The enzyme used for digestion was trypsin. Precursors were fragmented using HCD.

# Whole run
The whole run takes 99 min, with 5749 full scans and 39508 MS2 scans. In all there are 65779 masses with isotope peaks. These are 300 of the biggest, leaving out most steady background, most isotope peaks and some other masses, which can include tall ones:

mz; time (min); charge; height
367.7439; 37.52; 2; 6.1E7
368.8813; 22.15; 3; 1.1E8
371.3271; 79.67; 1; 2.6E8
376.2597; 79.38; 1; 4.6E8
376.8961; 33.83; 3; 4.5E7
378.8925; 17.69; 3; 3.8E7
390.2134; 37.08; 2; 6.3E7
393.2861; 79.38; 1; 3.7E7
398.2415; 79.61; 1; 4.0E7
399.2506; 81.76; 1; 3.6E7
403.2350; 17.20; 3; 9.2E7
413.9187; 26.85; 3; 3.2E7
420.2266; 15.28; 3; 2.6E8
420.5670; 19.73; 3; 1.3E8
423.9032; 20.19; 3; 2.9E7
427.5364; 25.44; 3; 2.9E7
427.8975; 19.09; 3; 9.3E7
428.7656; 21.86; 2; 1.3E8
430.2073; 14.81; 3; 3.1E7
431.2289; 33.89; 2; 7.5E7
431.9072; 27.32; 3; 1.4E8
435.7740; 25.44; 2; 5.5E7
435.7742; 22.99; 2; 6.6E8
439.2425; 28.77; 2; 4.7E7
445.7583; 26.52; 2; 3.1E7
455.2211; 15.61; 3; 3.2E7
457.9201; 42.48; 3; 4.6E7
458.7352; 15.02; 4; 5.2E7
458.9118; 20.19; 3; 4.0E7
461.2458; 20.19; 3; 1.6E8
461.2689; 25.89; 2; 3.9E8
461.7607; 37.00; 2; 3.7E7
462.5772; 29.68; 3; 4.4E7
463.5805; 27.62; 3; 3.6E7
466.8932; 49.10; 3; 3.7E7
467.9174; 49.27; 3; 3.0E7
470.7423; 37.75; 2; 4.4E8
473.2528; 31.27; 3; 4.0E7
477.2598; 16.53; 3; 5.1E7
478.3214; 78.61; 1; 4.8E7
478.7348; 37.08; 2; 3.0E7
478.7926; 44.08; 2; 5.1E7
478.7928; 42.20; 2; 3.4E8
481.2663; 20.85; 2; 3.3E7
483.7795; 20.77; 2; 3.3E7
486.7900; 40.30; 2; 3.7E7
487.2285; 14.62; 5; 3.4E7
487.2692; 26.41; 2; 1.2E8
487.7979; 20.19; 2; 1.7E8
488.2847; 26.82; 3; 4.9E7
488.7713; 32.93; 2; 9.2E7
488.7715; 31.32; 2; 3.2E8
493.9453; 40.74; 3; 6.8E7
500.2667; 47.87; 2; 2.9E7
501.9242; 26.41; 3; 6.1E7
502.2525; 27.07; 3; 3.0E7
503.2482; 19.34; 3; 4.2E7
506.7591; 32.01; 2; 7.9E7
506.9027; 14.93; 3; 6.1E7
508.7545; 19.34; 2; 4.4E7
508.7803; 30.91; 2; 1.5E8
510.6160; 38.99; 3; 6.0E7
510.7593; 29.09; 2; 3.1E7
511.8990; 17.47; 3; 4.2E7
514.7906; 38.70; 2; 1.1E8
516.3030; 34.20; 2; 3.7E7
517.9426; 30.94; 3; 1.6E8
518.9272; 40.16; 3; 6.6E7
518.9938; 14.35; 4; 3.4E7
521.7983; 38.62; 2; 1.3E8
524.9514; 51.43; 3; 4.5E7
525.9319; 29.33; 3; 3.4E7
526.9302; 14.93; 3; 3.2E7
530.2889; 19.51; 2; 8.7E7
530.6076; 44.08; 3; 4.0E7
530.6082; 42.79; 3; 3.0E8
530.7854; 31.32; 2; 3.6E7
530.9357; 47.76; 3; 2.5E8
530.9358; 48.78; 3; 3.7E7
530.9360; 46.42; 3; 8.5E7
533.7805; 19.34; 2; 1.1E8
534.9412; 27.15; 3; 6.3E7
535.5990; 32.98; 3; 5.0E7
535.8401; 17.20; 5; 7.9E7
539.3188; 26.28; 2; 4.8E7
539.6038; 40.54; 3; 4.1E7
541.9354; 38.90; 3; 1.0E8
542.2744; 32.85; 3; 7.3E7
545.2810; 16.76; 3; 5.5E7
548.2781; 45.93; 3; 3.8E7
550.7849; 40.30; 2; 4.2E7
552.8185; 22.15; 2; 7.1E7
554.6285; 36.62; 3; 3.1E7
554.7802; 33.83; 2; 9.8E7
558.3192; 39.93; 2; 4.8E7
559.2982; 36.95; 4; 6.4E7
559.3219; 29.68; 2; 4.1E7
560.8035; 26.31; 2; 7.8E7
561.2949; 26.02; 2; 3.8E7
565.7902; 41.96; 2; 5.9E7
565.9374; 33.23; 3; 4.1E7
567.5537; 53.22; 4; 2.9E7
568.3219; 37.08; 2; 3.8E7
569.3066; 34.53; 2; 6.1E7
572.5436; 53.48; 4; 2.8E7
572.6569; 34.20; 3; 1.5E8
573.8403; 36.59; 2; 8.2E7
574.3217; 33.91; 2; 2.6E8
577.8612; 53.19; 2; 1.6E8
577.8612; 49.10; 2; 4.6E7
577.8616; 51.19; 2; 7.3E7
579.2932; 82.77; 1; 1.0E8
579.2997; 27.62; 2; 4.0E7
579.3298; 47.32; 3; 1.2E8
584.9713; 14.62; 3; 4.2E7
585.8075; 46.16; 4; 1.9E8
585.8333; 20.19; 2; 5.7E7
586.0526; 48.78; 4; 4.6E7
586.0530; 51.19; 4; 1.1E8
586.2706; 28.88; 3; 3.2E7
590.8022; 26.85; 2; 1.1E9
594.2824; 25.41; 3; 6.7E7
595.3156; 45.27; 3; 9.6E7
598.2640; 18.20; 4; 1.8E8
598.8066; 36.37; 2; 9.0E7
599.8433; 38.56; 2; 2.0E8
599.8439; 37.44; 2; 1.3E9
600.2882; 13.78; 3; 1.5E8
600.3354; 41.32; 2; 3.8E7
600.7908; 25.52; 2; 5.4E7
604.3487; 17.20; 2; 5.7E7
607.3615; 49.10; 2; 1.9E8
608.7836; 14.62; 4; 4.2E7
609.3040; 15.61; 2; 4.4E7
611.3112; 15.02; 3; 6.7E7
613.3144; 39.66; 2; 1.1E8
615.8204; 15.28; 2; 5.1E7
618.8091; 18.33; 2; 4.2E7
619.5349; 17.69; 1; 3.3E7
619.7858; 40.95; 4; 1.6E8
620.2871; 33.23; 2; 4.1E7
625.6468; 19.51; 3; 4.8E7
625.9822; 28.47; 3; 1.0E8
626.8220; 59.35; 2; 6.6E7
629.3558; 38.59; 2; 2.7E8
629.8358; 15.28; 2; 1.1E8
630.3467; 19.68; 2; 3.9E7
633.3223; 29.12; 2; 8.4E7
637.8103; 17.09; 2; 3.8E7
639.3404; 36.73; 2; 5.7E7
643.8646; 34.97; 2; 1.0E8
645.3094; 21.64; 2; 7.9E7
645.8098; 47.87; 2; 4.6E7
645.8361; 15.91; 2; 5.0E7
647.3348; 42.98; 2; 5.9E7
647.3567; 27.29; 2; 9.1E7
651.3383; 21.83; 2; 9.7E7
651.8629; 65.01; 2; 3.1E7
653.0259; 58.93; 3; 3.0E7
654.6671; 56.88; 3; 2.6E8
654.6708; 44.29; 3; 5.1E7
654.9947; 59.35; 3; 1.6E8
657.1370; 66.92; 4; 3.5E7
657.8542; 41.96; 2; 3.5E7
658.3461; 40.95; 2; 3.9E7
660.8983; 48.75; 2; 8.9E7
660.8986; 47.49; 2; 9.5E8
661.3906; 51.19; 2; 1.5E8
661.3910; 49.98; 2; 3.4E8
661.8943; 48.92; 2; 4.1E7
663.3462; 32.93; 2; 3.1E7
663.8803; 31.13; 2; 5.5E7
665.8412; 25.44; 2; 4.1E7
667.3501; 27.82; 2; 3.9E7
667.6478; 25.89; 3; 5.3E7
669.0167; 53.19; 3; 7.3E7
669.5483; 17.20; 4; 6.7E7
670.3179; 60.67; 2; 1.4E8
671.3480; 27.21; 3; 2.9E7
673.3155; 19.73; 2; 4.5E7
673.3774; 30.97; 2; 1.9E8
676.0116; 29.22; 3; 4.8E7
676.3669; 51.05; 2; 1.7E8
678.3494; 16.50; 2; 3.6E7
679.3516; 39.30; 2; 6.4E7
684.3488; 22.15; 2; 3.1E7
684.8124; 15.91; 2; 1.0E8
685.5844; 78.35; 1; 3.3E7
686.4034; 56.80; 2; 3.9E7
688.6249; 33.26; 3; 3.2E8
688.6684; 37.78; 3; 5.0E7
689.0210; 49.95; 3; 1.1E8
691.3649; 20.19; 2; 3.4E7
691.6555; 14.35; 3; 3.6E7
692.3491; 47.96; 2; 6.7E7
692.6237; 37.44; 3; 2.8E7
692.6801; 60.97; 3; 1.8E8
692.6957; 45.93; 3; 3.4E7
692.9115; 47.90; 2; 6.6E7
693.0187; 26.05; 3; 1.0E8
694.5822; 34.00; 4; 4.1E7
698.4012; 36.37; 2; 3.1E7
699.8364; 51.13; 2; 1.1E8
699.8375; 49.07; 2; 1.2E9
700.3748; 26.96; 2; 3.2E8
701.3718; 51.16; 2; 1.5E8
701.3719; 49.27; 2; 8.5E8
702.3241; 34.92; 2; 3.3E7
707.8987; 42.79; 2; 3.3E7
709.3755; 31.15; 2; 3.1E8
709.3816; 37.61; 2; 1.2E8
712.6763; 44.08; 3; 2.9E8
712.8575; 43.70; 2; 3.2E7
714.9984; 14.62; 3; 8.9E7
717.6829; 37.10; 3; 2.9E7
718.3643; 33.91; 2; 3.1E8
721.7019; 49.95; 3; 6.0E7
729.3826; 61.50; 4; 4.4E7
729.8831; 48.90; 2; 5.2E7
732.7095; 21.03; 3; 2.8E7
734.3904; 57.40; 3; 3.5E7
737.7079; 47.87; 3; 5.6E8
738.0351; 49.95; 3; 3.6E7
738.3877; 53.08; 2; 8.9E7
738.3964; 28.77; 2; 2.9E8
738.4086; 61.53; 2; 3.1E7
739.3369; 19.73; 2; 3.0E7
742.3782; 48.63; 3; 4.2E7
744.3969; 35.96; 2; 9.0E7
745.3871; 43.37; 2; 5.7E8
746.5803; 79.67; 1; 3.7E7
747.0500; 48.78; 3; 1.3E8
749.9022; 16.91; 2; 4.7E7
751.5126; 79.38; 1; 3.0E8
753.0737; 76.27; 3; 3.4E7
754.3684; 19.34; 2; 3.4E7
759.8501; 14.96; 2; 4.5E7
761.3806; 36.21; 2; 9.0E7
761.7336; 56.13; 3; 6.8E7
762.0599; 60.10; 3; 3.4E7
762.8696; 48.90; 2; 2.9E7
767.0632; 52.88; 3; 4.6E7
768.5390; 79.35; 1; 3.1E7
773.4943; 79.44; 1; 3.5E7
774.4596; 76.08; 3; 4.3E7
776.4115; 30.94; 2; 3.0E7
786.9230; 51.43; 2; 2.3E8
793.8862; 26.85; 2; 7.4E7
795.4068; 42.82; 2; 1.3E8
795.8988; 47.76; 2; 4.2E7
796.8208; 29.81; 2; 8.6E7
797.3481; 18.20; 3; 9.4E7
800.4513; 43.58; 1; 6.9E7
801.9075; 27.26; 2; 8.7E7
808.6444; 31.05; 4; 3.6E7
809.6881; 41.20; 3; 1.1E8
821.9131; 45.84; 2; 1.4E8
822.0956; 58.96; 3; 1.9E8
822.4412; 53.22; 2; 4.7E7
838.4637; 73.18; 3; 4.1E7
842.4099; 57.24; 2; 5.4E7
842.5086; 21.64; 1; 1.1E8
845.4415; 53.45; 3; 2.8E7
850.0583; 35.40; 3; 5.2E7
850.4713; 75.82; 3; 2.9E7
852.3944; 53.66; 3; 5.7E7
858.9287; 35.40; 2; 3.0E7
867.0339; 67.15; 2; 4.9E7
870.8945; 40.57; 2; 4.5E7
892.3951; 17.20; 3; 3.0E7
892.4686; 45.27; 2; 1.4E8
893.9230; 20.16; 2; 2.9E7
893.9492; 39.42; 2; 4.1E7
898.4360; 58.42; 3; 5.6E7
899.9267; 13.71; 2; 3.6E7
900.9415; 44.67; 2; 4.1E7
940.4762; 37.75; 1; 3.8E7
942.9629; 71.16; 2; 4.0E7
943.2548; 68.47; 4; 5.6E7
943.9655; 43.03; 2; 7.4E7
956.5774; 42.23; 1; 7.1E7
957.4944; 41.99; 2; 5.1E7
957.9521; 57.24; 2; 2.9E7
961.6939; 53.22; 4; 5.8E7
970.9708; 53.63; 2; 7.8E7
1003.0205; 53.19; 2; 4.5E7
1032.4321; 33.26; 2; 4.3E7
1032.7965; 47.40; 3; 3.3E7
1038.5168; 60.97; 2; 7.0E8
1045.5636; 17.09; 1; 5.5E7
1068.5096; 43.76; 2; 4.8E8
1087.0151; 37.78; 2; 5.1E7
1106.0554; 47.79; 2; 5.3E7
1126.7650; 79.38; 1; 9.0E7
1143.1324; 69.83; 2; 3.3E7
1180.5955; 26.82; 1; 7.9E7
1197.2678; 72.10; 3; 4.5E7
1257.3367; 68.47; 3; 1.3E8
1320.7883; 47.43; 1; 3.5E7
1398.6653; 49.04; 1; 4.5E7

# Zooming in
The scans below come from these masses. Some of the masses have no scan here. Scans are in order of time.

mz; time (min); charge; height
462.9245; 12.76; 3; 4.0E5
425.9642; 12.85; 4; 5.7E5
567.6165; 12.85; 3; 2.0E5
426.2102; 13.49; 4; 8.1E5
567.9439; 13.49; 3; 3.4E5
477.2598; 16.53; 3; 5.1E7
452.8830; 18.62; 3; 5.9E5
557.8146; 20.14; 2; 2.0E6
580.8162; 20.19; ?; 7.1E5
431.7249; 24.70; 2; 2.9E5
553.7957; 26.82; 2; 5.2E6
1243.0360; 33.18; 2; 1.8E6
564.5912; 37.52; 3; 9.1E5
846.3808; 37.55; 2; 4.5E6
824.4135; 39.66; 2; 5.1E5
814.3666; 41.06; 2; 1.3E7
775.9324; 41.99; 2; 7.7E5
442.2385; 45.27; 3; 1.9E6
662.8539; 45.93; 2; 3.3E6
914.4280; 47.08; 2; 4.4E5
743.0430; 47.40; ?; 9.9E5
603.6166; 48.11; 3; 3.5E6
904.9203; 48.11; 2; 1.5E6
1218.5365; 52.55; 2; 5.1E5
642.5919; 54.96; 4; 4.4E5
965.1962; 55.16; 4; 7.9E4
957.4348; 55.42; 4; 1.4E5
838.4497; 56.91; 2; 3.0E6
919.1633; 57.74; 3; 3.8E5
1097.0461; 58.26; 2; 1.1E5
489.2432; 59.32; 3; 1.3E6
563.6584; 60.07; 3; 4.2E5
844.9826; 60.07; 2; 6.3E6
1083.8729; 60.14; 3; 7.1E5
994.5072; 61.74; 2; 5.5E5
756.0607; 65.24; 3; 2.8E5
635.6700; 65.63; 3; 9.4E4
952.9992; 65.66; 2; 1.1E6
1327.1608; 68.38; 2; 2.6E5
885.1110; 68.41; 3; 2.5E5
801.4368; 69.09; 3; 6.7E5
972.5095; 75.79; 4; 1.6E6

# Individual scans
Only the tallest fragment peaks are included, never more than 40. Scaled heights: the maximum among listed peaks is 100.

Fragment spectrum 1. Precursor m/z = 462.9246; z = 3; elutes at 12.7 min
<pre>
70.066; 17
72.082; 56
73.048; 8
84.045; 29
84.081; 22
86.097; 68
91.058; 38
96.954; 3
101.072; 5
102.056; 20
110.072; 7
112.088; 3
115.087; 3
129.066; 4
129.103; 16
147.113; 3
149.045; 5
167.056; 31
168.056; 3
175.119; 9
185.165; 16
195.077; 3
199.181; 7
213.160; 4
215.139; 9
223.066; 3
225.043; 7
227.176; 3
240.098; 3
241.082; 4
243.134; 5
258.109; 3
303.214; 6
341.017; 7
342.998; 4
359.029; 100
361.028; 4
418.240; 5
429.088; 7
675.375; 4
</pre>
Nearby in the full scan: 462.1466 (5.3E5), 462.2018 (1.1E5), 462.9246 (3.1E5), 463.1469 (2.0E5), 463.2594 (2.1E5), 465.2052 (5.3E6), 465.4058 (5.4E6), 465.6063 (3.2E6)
What each peak is: y1 at 147.113, y2 at 303.214, y3 at 418.240, y5 at 675.375, b2 at 213.160, y1-H2O at 129.103, a2 at 185.165, immonium V at 72.082, immonium E-H2O at 84.045, immonium K-NH3 at 84.081, immonium L/I at 86.097, immonium Q at 101.072, immonium E at 102.056, immonium R-NH3 at 112.088
Interpretation: VLLEEQEKDRK
Assignment confidence: 0.99

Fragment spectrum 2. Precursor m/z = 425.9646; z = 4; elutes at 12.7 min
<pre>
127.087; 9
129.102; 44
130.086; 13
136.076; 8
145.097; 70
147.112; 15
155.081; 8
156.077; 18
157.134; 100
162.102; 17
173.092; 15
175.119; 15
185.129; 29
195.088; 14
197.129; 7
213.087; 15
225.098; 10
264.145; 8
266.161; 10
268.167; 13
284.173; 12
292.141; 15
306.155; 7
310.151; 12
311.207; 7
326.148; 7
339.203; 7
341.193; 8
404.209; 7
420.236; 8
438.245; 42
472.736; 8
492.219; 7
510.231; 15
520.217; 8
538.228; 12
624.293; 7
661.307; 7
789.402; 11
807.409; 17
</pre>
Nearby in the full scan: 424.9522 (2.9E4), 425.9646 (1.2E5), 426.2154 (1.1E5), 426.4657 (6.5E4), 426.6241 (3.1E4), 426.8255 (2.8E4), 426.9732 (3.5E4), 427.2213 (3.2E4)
What each peak is: y1 at 147.112, y2 at 284.173, y3 at 341.193, y4 at 438.245, y8 at 807.409, y8^2 at 404.209, y9^2 at 472.736, y12^2 at 624.293, b2 at 185.129, y1-H2O at 129.102, y1-NH3 at 130.086, y2-H2O at 266.161, y4-H2O at 420.236, y8-H2O at 789.402, b3-H2O at 268.167, b4-H2O at 339.203, a2 at 157.134, int. PG-CO at 127.087, int. TA-CO at 145.097, int. PG at 155.081, int. TA at 173.092, int. GH at 195.088, int. PD at 213.087, int. SH at 225.098, int. PGH at 292.141, int. TSH at 326.148, int. PDTSH at 538.228
Interpretation: ALTAPDTSHPNGTPGHK
Assignment confidence: 0.99

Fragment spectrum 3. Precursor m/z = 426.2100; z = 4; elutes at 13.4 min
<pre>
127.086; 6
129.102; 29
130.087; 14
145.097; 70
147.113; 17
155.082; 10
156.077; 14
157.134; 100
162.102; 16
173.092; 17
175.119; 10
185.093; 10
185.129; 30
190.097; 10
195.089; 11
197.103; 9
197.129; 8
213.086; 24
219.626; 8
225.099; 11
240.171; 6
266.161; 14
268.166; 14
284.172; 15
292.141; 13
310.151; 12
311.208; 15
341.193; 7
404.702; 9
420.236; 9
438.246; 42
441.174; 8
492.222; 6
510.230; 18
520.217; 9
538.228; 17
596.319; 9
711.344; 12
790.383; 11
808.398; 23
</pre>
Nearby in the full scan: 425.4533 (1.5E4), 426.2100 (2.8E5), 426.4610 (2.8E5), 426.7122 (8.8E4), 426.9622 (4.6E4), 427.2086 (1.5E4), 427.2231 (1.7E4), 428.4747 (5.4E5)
Against scan 2, the neutral mass is about 0.98 Da heavier. The peaks in common include scan 2's b2, y1, y2, y3 and y4. Shifted by that mass, divided by the ion's charge: that scan's y8 to 808.398, y8^2 to 404.702.
What each peak is: y1 at 147.113, y2 at 284.172, y3 at 341.193, y4 at 438.246, y4^2 at 219.626, y6 at 596.319, y7 at 711.344, y8 at 808.398, y8^2 at 404.702, b2 at 185.129, y1-H2O at 129.102, y1-NH3 at 130.087, y2-H2O at 266.161, y4-H2O at 420.236, y8-H2O at 790.383, b3-H2O at 268.166, a2 at 157.134, int. PG-CO at 127.086, int. TA-CO at 145.097, int. PG at 155.082, int. TA at 173.092, int. PD-CO at 185.093, int. GH at 195.089, int. SH-CO at 197.103, int. PD at 213.086, int. SH at 225.099, int. PGH at 292.141, int. DTSH at 441.174, int. PDTSH at 538.228
Interpretation: ALTAPDTSHPN(deam)GTPGHK
Assignment confidence: 0.98

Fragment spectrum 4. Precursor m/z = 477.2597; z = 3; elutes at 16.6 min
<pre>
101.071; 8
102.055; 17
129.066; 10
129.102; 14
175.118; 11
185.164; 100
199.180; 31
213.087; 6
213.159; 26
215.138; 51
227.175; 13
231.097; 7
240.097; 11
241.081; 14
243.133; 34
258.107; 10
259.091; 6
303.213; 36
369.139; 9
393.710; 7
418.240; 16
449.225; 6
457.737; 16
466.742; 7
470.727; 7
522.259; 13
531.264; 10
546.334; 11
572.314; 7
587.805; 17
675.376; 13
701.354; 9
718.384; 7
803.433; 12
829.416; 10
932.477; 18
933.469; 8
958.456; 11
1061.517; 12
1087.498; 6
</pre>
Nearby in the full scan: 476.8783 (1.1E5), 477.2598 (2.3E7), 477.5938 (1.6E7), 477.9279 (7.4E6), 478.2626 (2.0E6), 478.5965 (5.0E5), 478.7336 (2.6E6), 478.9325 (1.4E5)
What each peak is: no ion series assigned
Interpretation: unknown

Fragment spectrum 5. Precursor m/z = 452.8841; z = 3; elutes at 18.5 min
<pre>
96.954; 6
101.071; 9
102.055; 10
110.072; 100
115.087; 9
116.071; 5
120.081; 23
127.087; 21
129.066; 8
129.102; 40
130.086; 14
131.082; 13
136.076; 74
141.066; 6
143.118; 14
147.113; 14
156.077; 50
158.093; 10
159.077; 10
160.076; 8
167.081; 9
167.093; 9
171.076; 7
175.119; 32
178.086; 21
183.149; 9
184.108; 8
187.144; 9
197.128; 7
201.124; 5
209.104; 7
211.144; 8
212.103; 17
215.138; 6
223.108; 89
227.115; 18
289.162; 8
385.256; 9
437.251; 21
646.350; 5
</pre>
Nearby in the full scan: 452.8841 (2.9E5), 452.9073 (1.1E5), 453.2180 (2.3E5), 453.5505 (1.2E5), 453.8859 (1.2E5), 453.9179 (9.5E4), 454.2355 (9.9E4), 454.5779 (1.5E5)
What each peak is: y1 at 156.077, y2 at 227.115, y4 at 437.251, y2-H2O at 209.104, a2 at 223.108, int. PL-CO at 183.149, int. PN-CO at 184.108, int. PL at 211.144, int. PN at 212.103, immonium H at 110.072, immonium Y at 136.076
Interpretation: SYPNTYGHPLAH
Assignment confidence: 0.50

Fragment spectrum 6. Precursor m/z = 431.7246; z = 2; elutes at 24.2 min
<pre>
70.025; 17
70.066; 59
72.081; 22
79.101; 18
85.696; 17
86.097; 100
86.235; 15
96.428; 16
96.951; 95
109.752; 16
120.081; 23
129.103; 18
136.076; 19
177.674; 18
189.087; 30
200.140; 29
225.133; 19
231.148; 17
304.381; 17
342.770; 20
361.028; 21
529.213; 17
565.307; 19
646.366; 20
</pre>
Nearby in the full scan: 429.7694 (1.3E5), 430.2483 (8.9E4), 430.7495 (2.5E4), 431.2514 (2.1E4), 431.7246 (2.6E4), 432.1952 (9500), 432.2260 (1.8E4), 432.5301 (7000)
What each peak is: no ion series assigned
Interpretation: not identified

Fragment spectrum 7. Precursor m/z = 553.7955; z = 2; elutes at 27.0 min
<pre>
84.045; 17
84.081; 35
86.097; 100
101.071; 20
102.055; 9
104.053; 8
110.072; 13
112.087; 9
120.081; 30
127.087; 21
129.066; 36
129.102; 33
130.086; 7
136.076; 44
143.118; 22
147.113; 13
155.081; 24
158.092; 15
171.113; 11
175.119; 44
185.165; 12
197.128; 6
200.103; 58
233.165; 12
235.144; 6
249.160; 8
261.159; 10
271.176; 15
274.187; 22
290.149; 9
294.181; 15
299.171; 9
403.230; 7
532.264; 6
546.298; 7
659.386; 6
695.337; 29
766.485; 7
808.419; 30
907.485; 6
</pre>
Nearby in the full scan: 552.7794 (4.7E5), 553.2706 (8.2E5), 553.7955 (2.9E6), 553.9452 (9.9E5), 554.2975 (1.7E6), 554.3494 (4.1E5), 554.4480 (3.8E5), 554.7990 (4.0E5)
What each peak is: y1 at 175.119, y2 at 274.187, y3 at 403.230, y5 at 695.337, y6 at 808.419, y7 at 907.485, b2 at 129.066, b3 at 200.103, b4 at 299.171, y1-NH3 at 158.092, a2 at 101.071, a4 at 271.176, int. AV-CO at 143.118, int. AV at 171.113, immonium E-H2O at 84.045, immonium L/I at 86.097, immonium E at 102.055, immonium R-NH3 at 112.087, immonium Y at 136.076
Interpretation: GAAVIYEEVR
Assignment confidence: 0.99

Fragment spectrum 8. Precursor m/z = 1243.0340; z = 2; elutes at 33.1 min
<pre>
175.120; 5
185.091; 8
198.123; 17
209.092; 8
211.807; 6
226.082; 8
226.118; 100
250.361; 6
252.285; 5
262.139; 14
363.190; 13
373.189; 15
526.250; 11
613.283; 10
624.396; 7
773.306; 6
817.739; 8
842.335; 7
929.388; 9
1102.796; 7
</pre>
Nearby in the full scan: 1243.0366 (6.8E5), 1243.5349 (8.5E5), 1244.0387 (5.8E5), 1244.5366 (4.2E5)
What each peak is: y2 at 262.139, y3 at 363.190, y4 at 526.250, y5 at 613.283, y8 at 929.388, int. PQF at 373.189
Interpretation: FTPQFSTTETSSNQSNDSYTDK
Assignment confidence: 0.60

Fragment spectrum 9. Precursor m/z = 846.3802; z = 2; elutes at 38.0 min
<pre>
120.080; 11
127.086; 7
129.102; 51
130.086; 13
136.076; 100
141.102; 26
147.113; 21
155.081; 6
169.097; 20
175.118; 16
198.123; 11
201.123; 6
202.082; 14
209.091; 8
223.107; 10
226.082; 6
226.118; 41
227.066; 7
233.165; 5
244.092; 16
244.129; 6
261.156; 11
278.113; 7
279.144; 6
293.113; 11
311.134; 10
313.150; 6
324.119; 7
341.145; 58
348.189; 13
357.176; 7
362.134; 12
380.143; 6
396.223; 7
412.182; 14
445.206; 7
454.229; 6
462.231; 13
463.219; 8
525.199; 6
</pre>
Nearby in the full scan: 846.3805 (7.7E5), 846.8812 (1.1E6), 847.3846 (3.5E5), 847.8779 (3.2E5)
What each peak is: y1 at 147.113, y2 at 261.156, y3 at 348.189, y4 at 462.231, b2 at 169.097, b4 at 412.182, y1-H2O at 129.102, y1-NH3 at 130.086, y2-NH3 at 244.129, y4-NH3 at 445.206, b3-H2O at 279.144, a2 at 141.102, int. PQ-CO at 198.123, int. NS at 202.082, int. PQ at 226.118, int. QD at 244.092, int. YN at 278.113, int. YE at 293.113, int. PQD at 341.145, int. QDL at 357.176, int. YES-H2O at 362.134, int. YES at 380.143, int. PQDL at 454.229, immonium Y at 136.076
Interpretation: APQDLYESYYNSNK
Assignment confidence: 0.90

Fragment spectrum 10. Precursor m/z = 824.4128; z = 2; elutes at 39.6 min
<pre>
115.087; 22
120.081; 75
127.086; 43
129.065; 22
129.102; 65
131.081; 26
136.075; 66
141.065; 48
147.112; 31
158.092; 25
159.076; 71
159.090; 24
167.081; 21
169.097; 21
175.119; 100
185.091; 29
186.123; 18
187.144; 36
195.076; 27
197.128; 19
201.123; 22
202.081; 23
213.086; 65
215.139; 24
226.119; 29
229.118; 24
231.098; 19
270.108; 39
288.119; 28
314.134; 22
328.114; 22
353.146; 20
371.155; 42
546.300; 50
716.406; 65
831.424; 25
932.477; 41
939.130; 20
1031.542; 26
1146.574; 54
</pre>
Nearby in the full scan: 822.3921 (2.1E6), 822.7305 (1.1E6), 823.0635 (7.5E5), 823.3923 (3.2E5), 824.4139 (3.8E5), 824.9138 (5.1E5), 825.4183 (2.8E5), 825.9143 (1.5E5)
What each peak is: y1 at 175.119, y5 at 546.300, y7 at 716.406, y8 at 831.424, y9 at 932.477, y10 at 1031.542, y11 at 1146.574, b2 at 159.076, b3 at 288.119, y1-NH3 at 158.092, b2-H2O at 141.065, b3-H2O at 270.108, b4-H2O at 371.155, a2 at 131.081, int. TI-CO at 187.144, int. TI-H2O at 197.128, int. VT at 201.123, int. SN at 202.081, int. TE-H2O at 213.086, int. TI at 215.139, int. ID at 229.118, int. TE at 231.098
Interpretation: GTETIDVTDAVGSNIR
Assignment confidence: 0.99

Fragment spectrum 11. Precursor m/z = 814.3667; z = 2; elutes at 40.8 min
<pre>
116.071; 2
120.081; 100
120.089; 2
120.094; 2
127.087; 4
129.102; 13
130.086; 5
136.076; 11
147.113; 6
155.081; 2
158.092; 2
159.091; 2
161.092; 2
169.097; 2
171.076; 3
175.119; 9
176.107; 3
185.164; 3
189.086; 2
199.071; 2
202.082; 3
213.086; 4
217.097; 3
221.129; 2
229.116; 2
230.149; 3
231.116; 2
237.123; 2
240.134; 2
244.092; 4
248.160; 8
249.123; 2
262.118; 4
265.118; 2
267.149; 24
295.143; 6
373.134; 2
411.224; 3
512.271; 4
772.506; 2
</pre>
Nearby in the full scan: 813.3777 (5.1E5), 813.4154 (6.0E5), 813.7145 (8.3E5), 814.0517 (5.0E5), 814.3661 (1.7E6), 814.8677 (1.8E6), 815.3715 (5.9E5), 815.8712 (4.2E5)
What each peak is: y1 at 147.113, y2 at 248.160, y3 at 411.224, y4 at 512.271, b2 at 295.143, y1-H2O at 129.102, y1-NH3 at 130.086, y2-H2O at 230.149, a2 at 267.149, int. TS-CO at 161.092, int. TS-H2O at 171.076, int. TS at 189.086, int. SN at 202.082, int. FT-CO at 221.129, int. TY-CO at 237.123, int. NE at 244.092, int. FT at 249.123, int. NF at 262.118, int. TY at 265.118, int. NEE at 373.134, immonium F at 120.081, immonium Y at 136.076
Interpretation: FFTSNFNEETYTK
Assignment confidence: 0.90

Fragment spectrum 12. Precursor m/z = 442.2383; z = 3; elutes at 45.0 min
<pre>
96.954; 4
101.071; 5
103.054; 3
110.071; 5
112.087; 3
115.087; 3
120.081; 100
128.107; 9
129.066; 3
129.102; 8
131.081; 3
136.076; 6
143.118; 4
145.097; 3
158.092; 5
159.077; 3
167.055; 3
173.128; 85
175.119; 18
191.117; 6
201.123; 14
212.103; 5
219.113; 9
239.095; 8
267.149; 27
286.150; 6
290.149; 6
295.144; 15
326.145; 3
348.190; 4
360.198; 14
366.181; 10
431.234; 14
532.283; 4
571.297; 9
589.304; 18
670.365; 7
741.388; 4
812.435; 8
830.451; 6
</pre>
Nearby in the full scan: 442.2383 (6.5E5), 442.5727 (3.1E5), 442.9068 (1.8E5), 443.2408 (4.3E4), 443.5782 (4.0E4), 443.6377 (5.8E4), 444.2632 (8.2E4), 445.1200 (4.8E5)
What each peak is: y1 at 175.119, y3 at 360.198, y4 at 431.234, y5 at 532.283, y6 at 589.304, y9 at 830.451, b2 at 201.123, b3 at 348.190, y1-NH3 at 158.092, y2-NH3 at 286.150, y6-H2O at 571.297, y7-H2O at 670.365, y9-H2O at 812.435, a2 at 173.128, int. AG at 129.066, int. GT-CO at 131.081, int. GT at 159.077, int. FA-CO at 191.117, int. FA at 219.113, int. FF-CO at 267.149, int. FAA at 290.149, int. FF at 295.144, int. FFA at 366.181, immonium Q at 101.071, immonium R-NH3 at 112.087, immonium F at 120.081
Interpretation: SIFFAAVGTAGQR
Assignment confidence: 0.99

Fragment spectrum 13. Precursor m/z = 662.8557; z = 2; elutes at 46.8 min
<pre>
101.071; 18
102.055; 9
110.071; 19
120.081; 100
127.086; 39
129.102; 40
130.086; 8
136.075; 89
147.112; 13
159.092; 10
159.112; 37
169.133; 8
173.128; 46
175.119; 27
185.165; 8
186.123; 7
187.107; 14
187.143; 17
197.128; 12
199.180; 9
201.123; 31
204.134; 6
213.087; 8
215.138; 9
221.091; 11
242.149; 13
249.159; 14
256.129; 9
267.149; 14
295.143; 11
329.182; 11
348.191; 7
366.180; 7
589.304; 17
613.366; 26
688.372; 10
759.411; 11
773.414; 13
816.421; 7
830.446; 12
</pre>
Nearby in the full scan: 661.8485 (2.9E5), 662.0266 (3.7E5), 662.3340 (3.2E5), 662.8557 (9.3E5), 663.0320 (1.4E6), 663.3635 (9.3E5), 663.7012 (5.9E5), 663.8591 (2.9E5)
Same neutral mass as scan 12, in a different charge state, but 2 min later. Recurring here: scan 12's b2, b3, y1, y6 and y9.
What each peak is: y1 at 175.119, y6 at 589.304, y7 at 688.372, y8 at 759.411, y9 at 830.446, b2 at 201.123, b3 at 348.191, a2 at 173.128, int. AAV at 242.149, int. AVGT at 329.182, int. FFA at 366.180, immonium Q at 101.071, immonium F at 120.081
Interpretation: SIFFAAVGTAGQR
Assignment confidence: 0.99

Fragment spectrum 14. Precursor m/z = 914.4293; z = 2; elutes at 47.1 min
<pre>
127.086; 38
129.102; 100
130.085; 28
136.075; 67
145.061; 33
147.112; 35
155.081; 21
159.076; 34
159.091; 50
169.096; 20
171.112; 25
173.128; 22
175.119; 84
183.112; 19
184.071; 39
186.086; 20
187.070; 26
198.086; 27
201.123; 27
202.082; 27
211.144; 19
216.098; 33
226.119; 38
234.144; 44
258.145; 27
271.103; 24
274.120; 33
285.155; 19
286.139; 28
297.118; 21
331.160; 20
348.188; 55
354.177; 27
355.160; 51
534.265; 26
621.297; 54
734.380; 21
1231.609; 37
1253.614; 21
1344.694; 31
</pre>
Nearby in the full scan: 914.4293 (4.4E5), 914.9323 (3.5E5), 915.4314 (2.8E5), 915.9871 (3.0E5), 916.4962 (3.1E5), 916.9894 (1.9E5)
What each peak is: y1 at 147.112, y2 at 234.144, y3 at 348.188, y4 at 534.265, y5 at 621.297, y6 at 734.380, y11 at 1253.614, b2 at 145.061, b3 at 202.082, y1-H2O at 129.102, y1-NH3 at 130.085, y3-NH3 at 331.160, b3-H2O at 184.071, b4-H2O at 271.103, int. GSA-H2O at 198.086, int. GSA at 216.098, int. GEV at 286.139, immonium W at 159.091
Interpretation: GSGSASQGEVSFLSWNSK
Assignment confidence: 0.99

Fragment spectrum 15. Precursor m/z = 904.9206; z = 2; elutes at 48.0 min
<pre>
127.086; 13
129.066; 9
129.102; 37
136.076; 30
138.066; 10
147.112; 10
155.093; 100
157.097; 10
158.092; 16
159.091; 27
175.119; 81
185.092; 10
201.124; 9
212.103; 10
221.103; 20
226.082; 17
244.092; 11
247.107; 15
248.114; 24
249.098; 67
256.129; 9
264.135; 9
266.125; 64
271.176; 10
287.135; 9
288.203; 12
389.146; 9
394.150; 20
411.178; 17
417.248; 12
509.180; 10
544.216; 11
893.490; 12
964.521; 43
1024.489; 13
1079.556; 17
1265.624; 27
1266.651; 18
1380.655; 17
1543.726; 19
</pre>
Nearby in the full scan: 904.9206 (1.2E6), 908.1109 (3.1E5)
What each peak is: y1 at 175.119, y2 at 288.203, y8 at 893.490, y9 at 964.521, y10 at 1079.556, y11 at 1265.624, y12 at 1380.655, y13 at 1543.726, b2 at 266.125, b4 at 544.216, y1-NH3 at 158.092, y2-NH3 at 271.176, b2-H2O at 248.114, b2-NH3 at 249.098, b3-H2O at 411.178, int. TAN at 287.135, immonium Y at 136.076, immonium W at 159.091
Interpretation: HQYDWDAATTANFLR
Assignment confidence: 0.99

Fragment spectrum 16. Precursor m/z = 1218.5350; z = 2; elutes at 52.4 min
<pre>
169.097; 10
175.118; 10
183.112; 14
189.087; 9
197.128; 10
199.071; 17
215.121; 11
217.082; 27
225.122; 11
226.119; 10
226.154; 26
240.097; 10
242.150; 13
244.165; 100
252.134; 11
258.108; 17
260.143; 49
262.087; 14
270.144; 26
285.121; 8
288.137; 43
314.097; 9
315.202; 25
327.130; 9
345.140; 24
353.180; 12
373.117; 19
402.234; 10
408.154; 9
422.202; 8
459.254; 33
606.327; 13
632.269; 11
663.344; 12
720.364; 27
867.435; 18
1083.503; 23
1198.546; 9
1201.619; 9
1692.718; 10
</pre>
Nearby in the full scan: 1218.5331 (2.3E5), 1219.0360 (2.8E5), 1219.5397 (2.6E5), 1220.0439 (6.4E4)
What each peak is: y2 at 244.165, y3 at 315.202, y4 at 402.234, y5 at 459.254, y6 at 606.327, y7 at 663.344, y8 at 720.364, y9 at 867.435, y11 at 1083.503, b2 at 288.137, b5 at 632.269, y2-H2O at 226.154, a2 at 260.143, int. AP at 169.097, int. SE-CO at 189.087, int. SE-H2O at 199.071, int. SE at 217.082, int. EQ-H2O at 240.097, int. QL at 242.150, int. EQ at 258.108, int. C(pam)S at 262.087, int. SEQ-H2O at 327.130, int. SEQ at 345.140
Interpretation: LC(pam)SEQLSENYDSEFGGFGSAPK
Assignment confidence: 0.75

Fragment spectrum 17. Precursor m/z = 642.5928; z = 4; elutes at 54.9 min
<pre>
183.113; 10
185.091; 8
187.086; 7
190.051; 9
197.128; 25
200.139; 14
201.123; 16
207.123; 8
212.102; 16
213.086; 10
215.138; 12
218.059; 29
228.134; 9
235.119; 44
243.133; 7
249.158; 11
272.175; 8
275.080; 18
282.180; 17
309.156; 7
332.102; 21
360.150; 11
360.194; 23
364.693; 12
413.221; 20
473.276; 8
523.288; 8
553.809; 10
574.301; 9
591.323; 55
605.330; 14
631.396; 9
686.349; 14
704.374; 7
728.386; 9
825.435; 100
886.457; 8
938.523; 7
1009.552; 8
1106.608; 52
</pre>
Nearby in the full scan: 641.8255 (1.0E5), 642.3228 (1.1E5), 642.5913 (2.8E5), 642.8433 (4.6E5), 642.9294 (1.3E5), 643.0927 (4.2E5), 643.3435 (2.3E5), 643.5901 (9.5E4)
What each peak is: y5 at 591.323, y6 at 728.386, y6^2 at 364.693, y7 at 825.435, y7^2 at 413.221, y8 at 938.523, y9 at 1009.552, y10 at 1106.608, y10^2 at 553.809, y5-NH3 at 574.301, b5-H2O at 523.288, b6-H2O at 686.349, b8-H2O at 886.457, int. IS-H2O at 183.113, int. PV at 197.128, int. NL-CO at 200.139, int. IS at 201.123, int. PH-CO at 207.123, int. GC(cam) at 218.059, int. NL at 228.134, int. PH at 235.119, int. C(cam)N at 275.080, int. LPA at 282.180, int. GC(cam)N at 332.102, int. PVY at 360.194, int. PVYI at 473.276
Interpretation: ESKPVYISIGC(cam)NLPAIPHPTFAR
Assignment confidence: 0.90

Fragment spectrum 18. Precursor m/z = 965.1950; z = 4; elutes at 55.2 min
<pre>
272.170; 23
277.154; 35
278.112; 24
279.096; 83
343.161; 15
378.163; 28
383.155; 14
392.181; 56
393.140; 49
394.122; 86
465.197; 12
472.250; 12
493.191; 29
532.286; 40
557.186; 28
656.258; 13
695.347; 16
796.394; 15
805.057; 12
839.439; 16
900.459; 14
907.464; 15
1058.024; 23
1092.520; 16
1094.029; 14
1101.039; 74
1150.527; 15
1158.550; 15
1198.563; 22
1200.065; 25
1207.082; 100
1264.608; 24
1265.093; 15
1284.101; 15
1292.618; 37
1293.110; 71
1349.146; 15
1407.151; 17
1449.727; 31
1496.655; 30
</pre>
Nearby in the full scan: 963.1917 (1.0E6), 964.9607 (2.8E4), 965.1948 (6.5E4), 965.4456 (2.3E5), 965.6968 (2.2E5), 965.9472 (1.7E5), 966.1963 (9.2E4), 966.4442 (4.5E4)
What each peak is: y2 at 272.170, y4 at 532.286, y5 at 695.347, y6 at 796.394, y13 at 1449.727, y16^2 at 907.464, y20^2 at 1101.039, y21^2 at 1158.550, y22^2 at 1207.082, y22^3 at 805.057, y24^2 at 1292.618, y25^2 at 1349.146, b2 at 277.154, b3 at 392.181, y20-NH3^2 at 1092.520, y22-NH3^2 at 1198.563, y24-NH3^2 at 1284.101, int. YN at 278.112, int. YD at 279.096, int. NDL at 343.161, int. YDV at 378.163, int. YND at 393.140, int. DYD at 394.122, int. DYDV at 493.191, int. YDYD at 557.186, y24^2+i at 1293.110
Interpretation: IYDYDVYNDLGNPDSGENHARPVLGGSE(me)TYPYPR
Assignment confidence: 0.25
Competing matches: IYDYDVYNDLGNPDSGE(me)NHARPVLGGSETYPYPR - 0.05
Same sequence; the site is what is uncertain.

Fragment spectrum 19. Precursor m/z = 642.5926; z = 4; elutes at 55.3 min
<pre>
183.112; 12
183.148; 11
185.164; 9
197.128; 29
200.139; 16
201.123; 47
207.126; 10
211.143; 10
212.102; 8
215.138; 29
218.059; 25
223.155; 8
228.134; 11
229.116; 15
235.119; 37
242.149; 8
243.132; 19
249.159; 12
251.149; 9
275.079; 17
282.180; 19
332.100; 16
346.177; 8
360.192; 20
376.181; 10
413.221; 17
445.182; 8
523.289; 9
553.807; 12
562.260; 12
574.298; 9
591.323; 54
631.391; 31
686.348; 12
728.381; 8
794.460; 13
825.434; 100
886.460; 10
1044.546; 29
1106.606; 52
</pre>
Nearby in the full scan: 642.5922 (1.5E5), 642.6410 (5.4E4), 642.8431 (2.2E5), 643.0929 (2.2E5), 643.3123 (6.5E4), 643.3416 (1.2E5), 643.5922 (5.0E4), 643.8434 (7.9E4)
Same precursor as scan 17 and at about the same time. Shared peaks include scan 17's y5, y6, y7, y7^2, y10 and y10^2.
What each peak is: y5 at 591.323, y6 at 728.381, y7 at 825.434, y7^2 at 413.221, y10 at 1106.606, y10^2 at 553.807, y5-NH3 at 574.298, b5-H2O at 523.289, b6-H2O at 686.348, b8-H2O at 886.460, int. LPA at 282.180, int. GC(cam)N at 332.100, int. PTF at 346.177, int. PVY at 360.192, int. IGC(cam)N at 445.182
Interpretation: ESKPVYISIGC(cam)NLPAIPHPTFAR
Assignment confidence: 0.60

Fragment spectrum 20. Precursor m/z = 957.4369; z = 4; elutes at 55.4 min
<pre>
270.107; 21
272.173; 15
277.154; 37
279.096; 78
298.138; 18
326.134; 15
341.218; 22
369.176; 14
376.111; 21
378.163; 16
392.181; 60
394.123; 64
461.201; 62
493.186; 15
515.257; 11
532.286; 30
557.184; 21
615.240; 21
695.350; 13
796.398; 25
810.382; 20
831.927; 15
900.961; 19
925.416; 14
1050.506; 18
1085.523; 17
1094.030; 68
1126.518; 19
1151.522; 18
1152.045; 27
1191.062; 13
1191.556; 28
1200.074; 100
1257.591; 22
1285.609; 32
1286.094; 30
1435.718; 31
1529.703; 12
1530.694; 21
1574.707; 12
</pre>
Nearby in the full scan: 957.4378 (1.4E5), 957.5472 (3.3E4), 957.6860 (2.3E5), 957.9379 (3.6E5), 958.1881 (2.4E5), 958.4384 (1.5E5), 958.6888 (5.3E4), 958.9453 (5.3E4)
What each peak is: no ion series assigned
Interpretation: unassigned

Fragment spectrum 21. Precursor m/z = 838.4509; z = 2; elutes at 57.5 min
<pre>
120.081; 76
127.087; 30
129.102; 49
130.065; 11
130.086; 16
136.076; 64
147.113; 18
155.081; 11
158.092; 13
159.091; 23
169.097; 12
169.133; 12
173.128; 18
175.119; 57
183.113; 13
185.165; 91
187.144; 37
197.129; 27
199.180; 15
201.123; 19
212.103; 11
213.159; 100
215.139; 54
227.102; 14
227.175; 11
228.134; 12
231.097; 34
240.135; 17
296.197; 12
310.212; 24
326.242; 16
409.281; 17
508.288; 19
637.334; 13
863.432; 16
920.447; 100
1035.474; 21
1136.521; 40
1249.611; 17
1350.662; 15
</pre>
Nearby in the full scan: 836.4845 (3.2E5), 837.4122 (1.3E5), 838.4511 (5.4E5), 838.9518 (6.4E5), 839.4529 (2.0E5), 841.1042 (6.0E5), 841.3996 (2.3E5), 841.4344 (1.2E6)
What each peak is: y1 at 175.119, y4 at 508.288, y5 at 637.334, y7 at 863.432, y8 at 920.447, y9 at 1035.474, y10 at 1136.521, y11 at 1249.611, y12 at 1350.662, b2 at 213.159, b3 at 326.242, y1-NH3 at 158.092, b4-H2O at 409.281, a2 at 185.165, int. GP-CO at 127.087, int. GP at 155.081, int. LT-CO at 187.144, int. LT-H2O at 197.129, int. LL-CO at 199.180, int. LT at 215.139, int. PE at 227.102, int. LL at 227.175, immonium F at 120.081
Interpretation: VLLTLTDGPEESFVR
Assignment confidence: 0.99

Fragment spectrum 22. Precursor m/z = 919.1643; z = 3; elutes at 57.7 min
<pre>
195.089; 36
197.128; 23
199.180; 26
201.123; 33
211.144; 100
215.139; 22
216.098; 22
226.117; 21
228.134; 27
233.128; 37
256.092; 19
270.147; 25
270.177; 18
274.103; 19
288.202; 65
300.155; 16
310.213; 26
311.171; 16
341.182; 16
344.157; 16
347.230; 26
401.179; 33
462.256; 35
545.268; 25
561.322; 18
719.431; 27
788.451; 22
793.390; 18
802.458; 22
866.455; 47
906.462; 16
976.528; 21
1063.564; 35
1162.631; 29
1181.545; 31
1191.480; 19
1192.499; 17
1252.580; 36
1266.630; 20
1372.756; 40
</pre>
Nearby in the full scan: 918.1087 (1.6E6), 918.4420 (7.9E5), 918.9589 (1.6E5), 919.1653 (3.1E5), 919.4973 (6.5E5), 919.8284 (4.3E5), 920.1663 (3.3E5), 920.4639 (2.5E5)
What each peak is: y3 at 347.230, y4 at 462.256, y5 at 561.322, y8 at 788.451, y10 at 976.528, y11 at 1063.564, y12 at 1162.631, y14 at 1372.756, b3 at 270.177, b7 at 719.431, b8 at 866.455, b8-CH4SO at 802.458, b12-H2O at 1266.630, int. TGG at 216.098, int. GGL at 228.134, int. VPI at 310.213
Interpretation: GLVQLHAM(ox)PYGTVPIVSSTGGLVDTVK
Assignment confidence: 0.90

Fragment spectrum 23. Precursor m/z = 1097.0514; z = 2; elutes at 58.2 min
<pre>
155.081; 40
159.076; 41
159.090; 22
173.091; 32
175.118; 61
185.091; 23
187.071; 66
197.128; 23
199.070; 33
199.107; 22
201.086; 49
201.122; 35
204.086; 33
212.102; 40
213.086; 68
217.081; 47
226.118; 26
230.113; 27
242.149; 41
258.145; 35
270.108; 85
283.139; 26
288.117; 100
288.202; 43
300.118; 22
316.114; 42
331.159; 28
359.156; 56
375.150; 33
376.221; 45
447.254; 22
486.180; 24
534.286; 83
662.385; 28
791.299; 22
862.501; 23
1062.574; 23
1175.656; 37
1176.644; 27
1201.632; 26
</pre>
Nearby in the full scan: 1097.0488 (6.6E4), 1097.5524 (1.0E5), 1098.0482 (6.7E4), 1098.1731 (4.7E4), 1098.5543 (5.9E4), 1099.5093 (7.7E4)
What each peak is: no ion series assigned
Interpretation: none found

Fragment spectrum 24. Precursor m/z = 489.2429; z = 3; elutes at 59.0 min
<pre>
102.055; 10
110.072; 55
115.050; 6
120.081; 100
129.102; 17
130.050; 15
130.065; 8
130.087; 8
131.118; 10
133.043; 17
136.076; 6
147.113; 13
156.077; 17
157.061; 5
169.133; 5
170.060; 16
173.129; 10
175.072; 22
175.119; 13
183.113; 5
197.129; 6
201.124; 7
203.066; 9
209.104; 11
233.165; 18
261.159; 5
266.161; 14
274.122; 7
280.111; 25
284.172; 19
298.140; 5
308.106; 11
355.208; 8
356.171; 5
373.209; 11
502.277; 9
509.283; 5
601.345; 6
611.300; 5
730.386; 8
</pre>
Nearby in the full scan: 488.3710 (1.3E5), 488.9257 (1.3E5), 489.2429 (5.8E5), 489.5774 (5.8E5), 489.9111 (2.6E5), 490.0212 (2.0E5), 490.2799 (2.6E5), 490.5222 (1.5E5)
What each peak is: y1 at 147.113, y2 at 284.172, y3 at 355.208, y4 at 502.277, y5 at 601.345, y6 at 730.386, b2 at 203.066, y1-H2O at 129.102, y1-NH3 at 130.087, y2-H2O at 266.161, b3-H2O at 298.140, a2 at 175.072, int. SL-CO at 173.129, int. SL-H2O at 183.113, int. SL at 201.124, int. AH at 209.104, int. FI-CO at 233.165, int. FI at 261.159, int. LC(cam) at 274.122, int. C(cam)F-CO at 280.111, int. C(cam)F at 308.106, int. FAH at 356.171, immonium E at 102.055, immonium H at 110.072, immonium F at 120.081, immonium C(cam) at 133.043
Interpretation: DSLC(cam)FIEVFAHK
Assignment confidence: 0.99

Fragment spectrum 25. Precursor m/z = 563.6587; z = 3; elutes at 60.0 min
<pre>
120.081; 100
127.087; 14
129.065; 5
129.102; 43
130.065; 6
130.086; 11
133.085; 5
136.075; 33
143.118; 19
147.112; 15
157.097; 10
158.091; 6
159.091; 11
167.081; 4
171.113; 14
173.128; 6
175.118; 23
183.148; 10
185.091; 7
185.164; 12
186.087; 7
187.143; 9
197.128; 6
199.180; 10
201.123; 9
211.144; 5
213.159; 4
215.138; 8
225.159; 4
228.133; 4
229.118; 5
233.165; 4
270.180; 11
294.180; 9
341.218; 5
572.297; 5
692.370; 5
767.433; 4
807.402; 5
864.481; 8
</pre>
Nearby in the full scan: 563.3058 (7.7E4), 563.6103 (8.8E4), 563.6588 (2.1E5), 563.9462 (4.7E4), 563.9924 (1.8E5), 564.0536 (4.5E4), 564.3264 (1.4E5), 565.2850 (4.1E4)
What each peak is: y1 at 147.112, y2 at 294.180, y7 at 767.433, y8 at 864.481, b2 at 157.097, b3 at 270.180, y1-NH3 at 130.086, a2 at 129.102, int. GL-CO at 143.118, int. GQ-CO at 158.091, int. SP-H2O at 167.081, int. GL at 171.113, int. SP at 185.091, int. GQ at 186.087, int. GLG at 228.133, int. GLIG at 341.218, immonium F at 120.081
Interpretation: VGLIGLGQSPSTTALFK
Assignment confidence: 0.90

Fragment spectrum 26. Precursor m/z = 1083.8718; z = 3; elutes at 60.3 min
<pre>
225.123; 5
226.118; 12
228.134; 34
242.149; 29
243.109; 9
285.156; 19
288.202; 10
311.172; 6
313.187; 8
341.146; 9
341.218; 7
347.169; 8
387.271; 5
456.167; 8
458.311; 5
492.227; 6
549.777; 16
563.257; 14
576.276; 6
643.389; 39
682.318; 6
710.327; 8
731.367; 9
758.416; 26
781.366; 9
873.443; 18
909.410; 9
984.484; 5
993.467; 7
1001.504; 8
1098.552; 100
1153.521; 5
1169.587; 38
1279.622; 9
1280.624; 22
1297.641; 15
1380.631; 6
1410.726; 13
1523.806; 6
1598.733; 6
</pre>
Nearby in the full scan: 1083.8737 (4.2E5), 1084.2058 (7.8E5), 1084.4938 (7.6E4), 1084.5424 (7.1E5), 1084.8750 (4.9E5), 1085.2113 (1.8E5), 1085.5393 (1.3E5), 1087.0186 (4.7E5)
What each peak is: y2 at 288.202, y3 at 387.271, y4 at 458.311, y6 at 643.389, y7 at 758.416, y8 at 873.443, y9 at 1001.504, y10 at 1098.552, y10^2 at 549.777, y11 at 1169.587, y12 at 1297.641, y13 at 1410.726, y14 at 1523.806, b2 at 228.134, b3 at 285.156, b5 at 576.276, b12 at 1380.631, b14 at 1598.733, y9-NH3 at 984.484, y12-H2O at 1279.622, int. QP at 226.118, int. QL at 242.149, int. QN at 243.109, int. AQL at 313.187, int. PQD at 341.146, int. QAF at 347.169, int. PEHQA at 563.257, int. PEHQAF at 710.327
Interpretation: NLGYQNQPEHQAFAQLLQAPQDDANAVIR
Assignment confidence: 0.99

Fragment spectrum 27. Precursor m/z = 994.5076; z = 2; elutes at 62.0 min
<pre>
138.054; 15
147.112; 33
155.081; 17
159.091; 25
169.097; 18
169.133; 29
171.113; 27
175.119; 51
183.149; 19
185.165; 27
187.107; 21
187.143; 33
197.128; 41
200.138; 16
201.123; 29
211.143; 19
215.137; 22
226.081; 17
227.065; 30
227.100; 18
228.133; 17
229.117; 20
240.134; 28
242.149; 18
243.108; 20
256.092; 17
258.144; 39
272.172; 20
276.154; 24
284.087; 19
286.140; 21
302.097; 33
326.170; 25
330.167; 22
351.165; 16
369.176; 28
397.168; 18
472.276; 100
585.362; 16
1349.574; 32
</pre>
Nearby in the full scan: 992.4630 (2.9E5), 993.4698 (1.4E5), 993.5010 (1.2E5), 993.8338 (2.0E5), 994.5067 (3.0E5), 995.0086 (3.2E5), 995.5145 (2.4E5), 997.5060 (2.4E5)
What each peak is: y1 at 147.112, y2 at 276.154, y4 at 472.276, y5 at 585.362, b3 at 302.097, y2-H2O at 258.144, b2-H2O at 227.065, b3-H2O at 284.087, b4-H2O at 397.168, int. GLA at 242.149, int. DGL at 286.140, int. PVE at 326.170, int. SEL at 330.167
Interpretation: EDGLASVVDVTTSELPVEK
Assignment confidence: 0.90

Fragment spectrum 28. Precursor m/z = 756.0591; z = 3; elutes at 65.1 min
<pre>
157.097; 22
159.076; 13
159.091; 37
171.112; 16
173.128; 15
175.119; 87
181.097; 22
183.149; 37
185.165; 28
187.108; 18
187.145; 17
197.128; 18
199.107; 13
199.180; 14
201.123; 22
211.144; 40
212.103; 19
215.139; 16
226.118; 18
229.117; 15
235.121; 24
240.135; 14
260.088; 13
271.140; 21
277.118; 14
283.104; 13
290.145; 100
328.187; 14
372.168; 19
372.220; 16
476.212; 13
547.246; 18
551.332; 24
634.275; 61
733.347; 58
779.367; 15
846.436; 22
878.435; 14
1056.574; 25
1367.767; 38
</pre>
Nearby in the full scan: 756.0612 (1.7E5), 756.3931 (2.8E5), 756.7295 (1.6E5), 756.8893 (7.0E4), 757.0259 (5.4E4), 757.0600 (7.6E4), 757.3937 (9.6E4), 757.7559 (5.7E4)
What each peak is: y1 at 175.119, y2 at 290.145, y4 at 476.212, y5 at 547.246, y6 at 634.275, y7 at 733.347, y8 at 846.436, y10 at 1056.574, y13 at 1367.767, b2 at 157.097, b3 at 271.140, int. AS at 159.076, int. PT-CO at 171.112, int. PT-H2O at 181.097, int. LP-CO at 183.149, int. VS at 187.108, int. TL-CO at 187.145, int. TL-H2O at 197.128, int. PT at 199.107, int. LP at 211.144, int. TL at 215.139, int. HP at 235.121, int. NWA at 372.168, immonium W at 159.091
Interpretation: GVNWASFHPTLPLIVSAADDR
Assignment confidence: 0.99

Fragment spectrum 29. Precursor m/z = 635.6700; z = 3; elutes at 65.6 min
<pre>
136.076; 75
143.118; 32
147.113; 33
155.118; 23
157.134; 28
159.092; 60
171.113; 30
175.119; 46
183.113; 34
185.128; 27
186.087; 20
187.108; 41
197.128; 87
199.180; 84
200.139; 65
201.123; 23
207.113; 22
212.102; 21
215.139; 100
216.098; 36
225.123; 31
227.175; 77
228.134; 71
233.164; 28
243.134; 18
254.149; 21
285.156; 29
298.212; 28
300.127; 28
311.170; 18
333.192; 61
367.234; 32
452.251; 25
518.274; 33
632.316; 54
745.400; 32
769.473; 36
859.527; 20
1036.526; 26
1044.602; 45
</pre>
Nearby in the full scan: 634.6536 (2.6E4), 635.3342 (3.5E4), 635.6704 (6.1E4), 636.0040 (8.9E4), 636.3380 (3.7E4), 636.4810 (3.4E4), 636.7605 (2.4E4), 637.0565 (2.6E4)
What each peak is: y1 at 147.113, y2 at 333.192, y4 at 518.274, y5 at 632.316, y6 at 745.400, y9 at 1036.526, b2 at 243.134, b2-H2O at 225.123, b5-H2O at 452.251, a2 at 215.139, int. GLG at 228.134, int. NIG at 285.156, immonium W at 159.092
Interpretation: EIGLGATNIGSFINGQWK
Assignment confidence: 0.90

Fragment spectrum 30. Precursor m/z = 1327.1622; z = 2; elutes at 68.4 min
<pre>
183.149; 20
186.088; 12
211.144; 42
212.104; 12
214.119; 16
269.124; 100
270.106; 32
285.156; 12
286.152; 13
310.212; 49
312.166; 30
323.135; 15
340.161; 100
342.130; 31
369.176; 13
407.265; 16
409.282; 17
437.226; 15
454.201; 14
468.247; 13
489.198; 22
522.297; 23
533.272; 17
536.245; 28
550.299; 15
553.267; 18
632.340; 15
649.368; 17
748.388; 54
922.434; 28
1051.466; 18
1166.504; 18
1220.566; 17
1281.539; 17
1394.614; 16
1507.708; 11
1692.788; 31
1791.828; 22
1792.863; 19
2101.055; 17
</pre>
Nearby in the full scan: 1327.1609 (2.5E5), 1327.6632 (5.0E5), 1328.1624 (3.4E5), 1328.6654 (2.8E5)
What each peak is: y3 at 407.265, y4 at 522.297, y6 at 748.388, y7 at 922.434, y8 at 1051.466, y9 at 1166.504, y10 at 1281.539, y11 at 1394.614, y12 at 1507.708, y14 at 1692.788, y15 at 1791.828, y18 at 2101.055, b2 at 214.119, b6 at 553.267, b6-NH3 at 536.245, int. NPG at 269.124, int. VGQ at 285.156, int. PLV at 310.212, int. PGNA at 340.161, int. PED at 342.130, int. PLVV at 409.282, int. PEDF at 489.198, int. PGNAPL at 550.299
Interpretation: VNPGNAPLVVGQLLDDEC(pam)PEDFIK
Assignment confidence: 0.90

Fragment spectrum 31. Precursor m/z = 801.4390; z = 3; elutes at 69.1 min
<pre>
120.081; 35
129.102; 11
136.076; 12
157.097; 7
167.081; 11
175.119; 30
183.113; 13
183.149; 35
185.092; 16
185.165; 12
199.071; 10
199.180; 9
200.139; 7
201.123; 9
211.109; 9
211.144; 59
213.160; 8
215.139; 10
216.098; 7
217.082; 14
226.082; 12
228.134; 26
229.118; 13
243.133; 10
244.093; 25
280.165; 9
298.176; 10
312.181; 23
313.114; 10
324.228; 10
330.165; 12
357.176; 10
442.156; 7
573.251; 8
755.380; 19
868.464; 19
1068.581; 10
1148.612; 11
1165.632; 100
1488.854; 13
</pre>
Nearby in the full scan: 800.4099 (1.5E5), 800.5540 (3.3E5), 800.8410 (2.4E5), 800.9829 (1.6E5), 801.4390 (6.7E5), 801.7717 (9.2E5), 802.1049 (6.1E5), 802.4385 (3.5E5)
What each peak is: y1 at 175.119, y2 at 312.181, y6 at 755.380, y7 at 868.464, y9 at 1068.581, y10 at 1165.632, y13 at 1488.854, b2 at 228.134, b3 at 357.176, b5 at 573.251, y10-NH3 at 1148.612, b2-NH3 at 211.109, a2 at 200.139, int. PS-CO at 157.097, int. PS-H2O at 167.081, int. SI-H2O at 183.113, int. PL-CO at 183.149, int. PS at 185.092, int. IV-CO at 185.165, int. ES-H2O at 199.071, int. SI at 201.123, int. PL at 211.144, int. IV at 213.160, int. EI-CO at 215.139, int. NE-CO at 216.098, int. ES at 217.082, int. NE-H2O at 226.082, int. VE at 229.118, int. EI at 243.133, int. NE at 244.093, int. IPS-H2O at 280.165, int. IPS at 298.176, int. PLI at 324.228, int. SEI at 330.165
Interpretation: INESEIVEPLIPSILSNLEHR
Assignment confidence: 0.99

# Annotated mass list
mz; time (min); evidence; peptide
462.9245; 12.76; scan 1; VLLEEQEKDRK
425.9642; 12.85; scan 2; ALTAPDTSHPNGTPGHK
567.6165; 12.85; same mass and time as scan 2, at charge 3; ALTAPDTSHPNGTPGHK
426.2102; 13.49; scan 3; ALTAPDTSHPN(deam)GTPGHK
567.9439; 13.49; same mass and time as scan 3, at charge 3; ALTAPDTSHPN(deam)GTPGHK
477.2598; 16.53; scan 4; unlabelled
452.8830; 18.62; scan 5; SYPNTYGHPLAH (only a guess)
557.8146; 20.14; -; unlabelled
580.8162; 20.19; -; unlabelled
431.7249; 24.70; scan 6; unlabelled
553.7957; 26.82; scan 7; GAAVIYEEVR
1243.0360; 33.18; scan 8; FTPQFSTTETSSNQSNDSYTDK (uncertain)
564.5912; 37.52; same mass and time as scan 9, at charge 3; APQDLYESYYNSNK
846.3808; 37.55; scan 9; APQDLYESYYNSNK
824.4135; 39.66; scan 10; GTETIDVTDAVGSNIR
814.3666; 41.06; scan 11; FFTSNFNEETYTK
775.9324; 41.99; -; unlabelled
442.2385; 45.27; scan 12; SIFFAAVGTAGQR
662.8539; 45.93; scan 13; SIFFAAVGTAGQR
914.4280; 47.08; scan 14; GSGSASQGEVSFLSWNSK
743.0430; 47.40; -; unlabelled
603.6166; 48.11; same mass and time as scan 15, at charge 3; HQYDWDAATTANFLR
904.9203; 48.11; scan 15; HQYDWDAATTANFLR
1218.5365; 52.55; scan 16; LC(pam)SEQLSENYDSEFGGFGSAPK (uncertain)
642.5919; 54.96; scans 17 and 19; ESKPVYISIGC(cam)NLPAIPHPTFAR
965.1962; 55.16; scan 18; IYDYDVYNDLGNPDSGENHARPVLGGSE(me)TYPYPR (only a guess)
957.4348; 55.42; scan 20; unlabelled
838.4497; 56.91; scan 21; VLLTLTDGPEESFVR
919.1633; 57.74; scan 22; GLVQLHAM(ox)PYGTVPIVSSTGGLVDTVK
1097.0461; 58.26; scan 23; unlabelled
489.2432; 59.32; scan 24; DSLC(cam)FIEVFAHK
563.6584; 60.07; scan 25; VGLIGLGQSPSTTALFK
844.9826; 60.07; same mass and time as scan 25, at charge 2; VGLIGLGQSPSTTALFK
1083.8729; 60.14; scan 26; NLGYQNQPEHQAFAQLLQAPQDDANAVIR
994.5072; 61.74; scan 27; EDGLASVVDVTTSELPVEK
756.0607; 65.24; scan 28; GVNWASFHPTLPLIVSAADDR
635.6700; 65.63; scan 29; EIGLGATNIGSFINGQWK
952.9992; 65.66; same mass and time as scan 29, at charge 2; EIGLGATNIGSFINGQWK
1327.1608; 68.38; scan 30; VNPGNAPLVVGQLLDDEC(pam)PEDFIK
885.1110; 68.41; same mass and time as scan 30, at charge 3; VNPGNAPLVVGQLLDDEC(pam)PEDFIK
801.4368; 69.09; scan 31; INESEIVEPLIPSILSNLEHR
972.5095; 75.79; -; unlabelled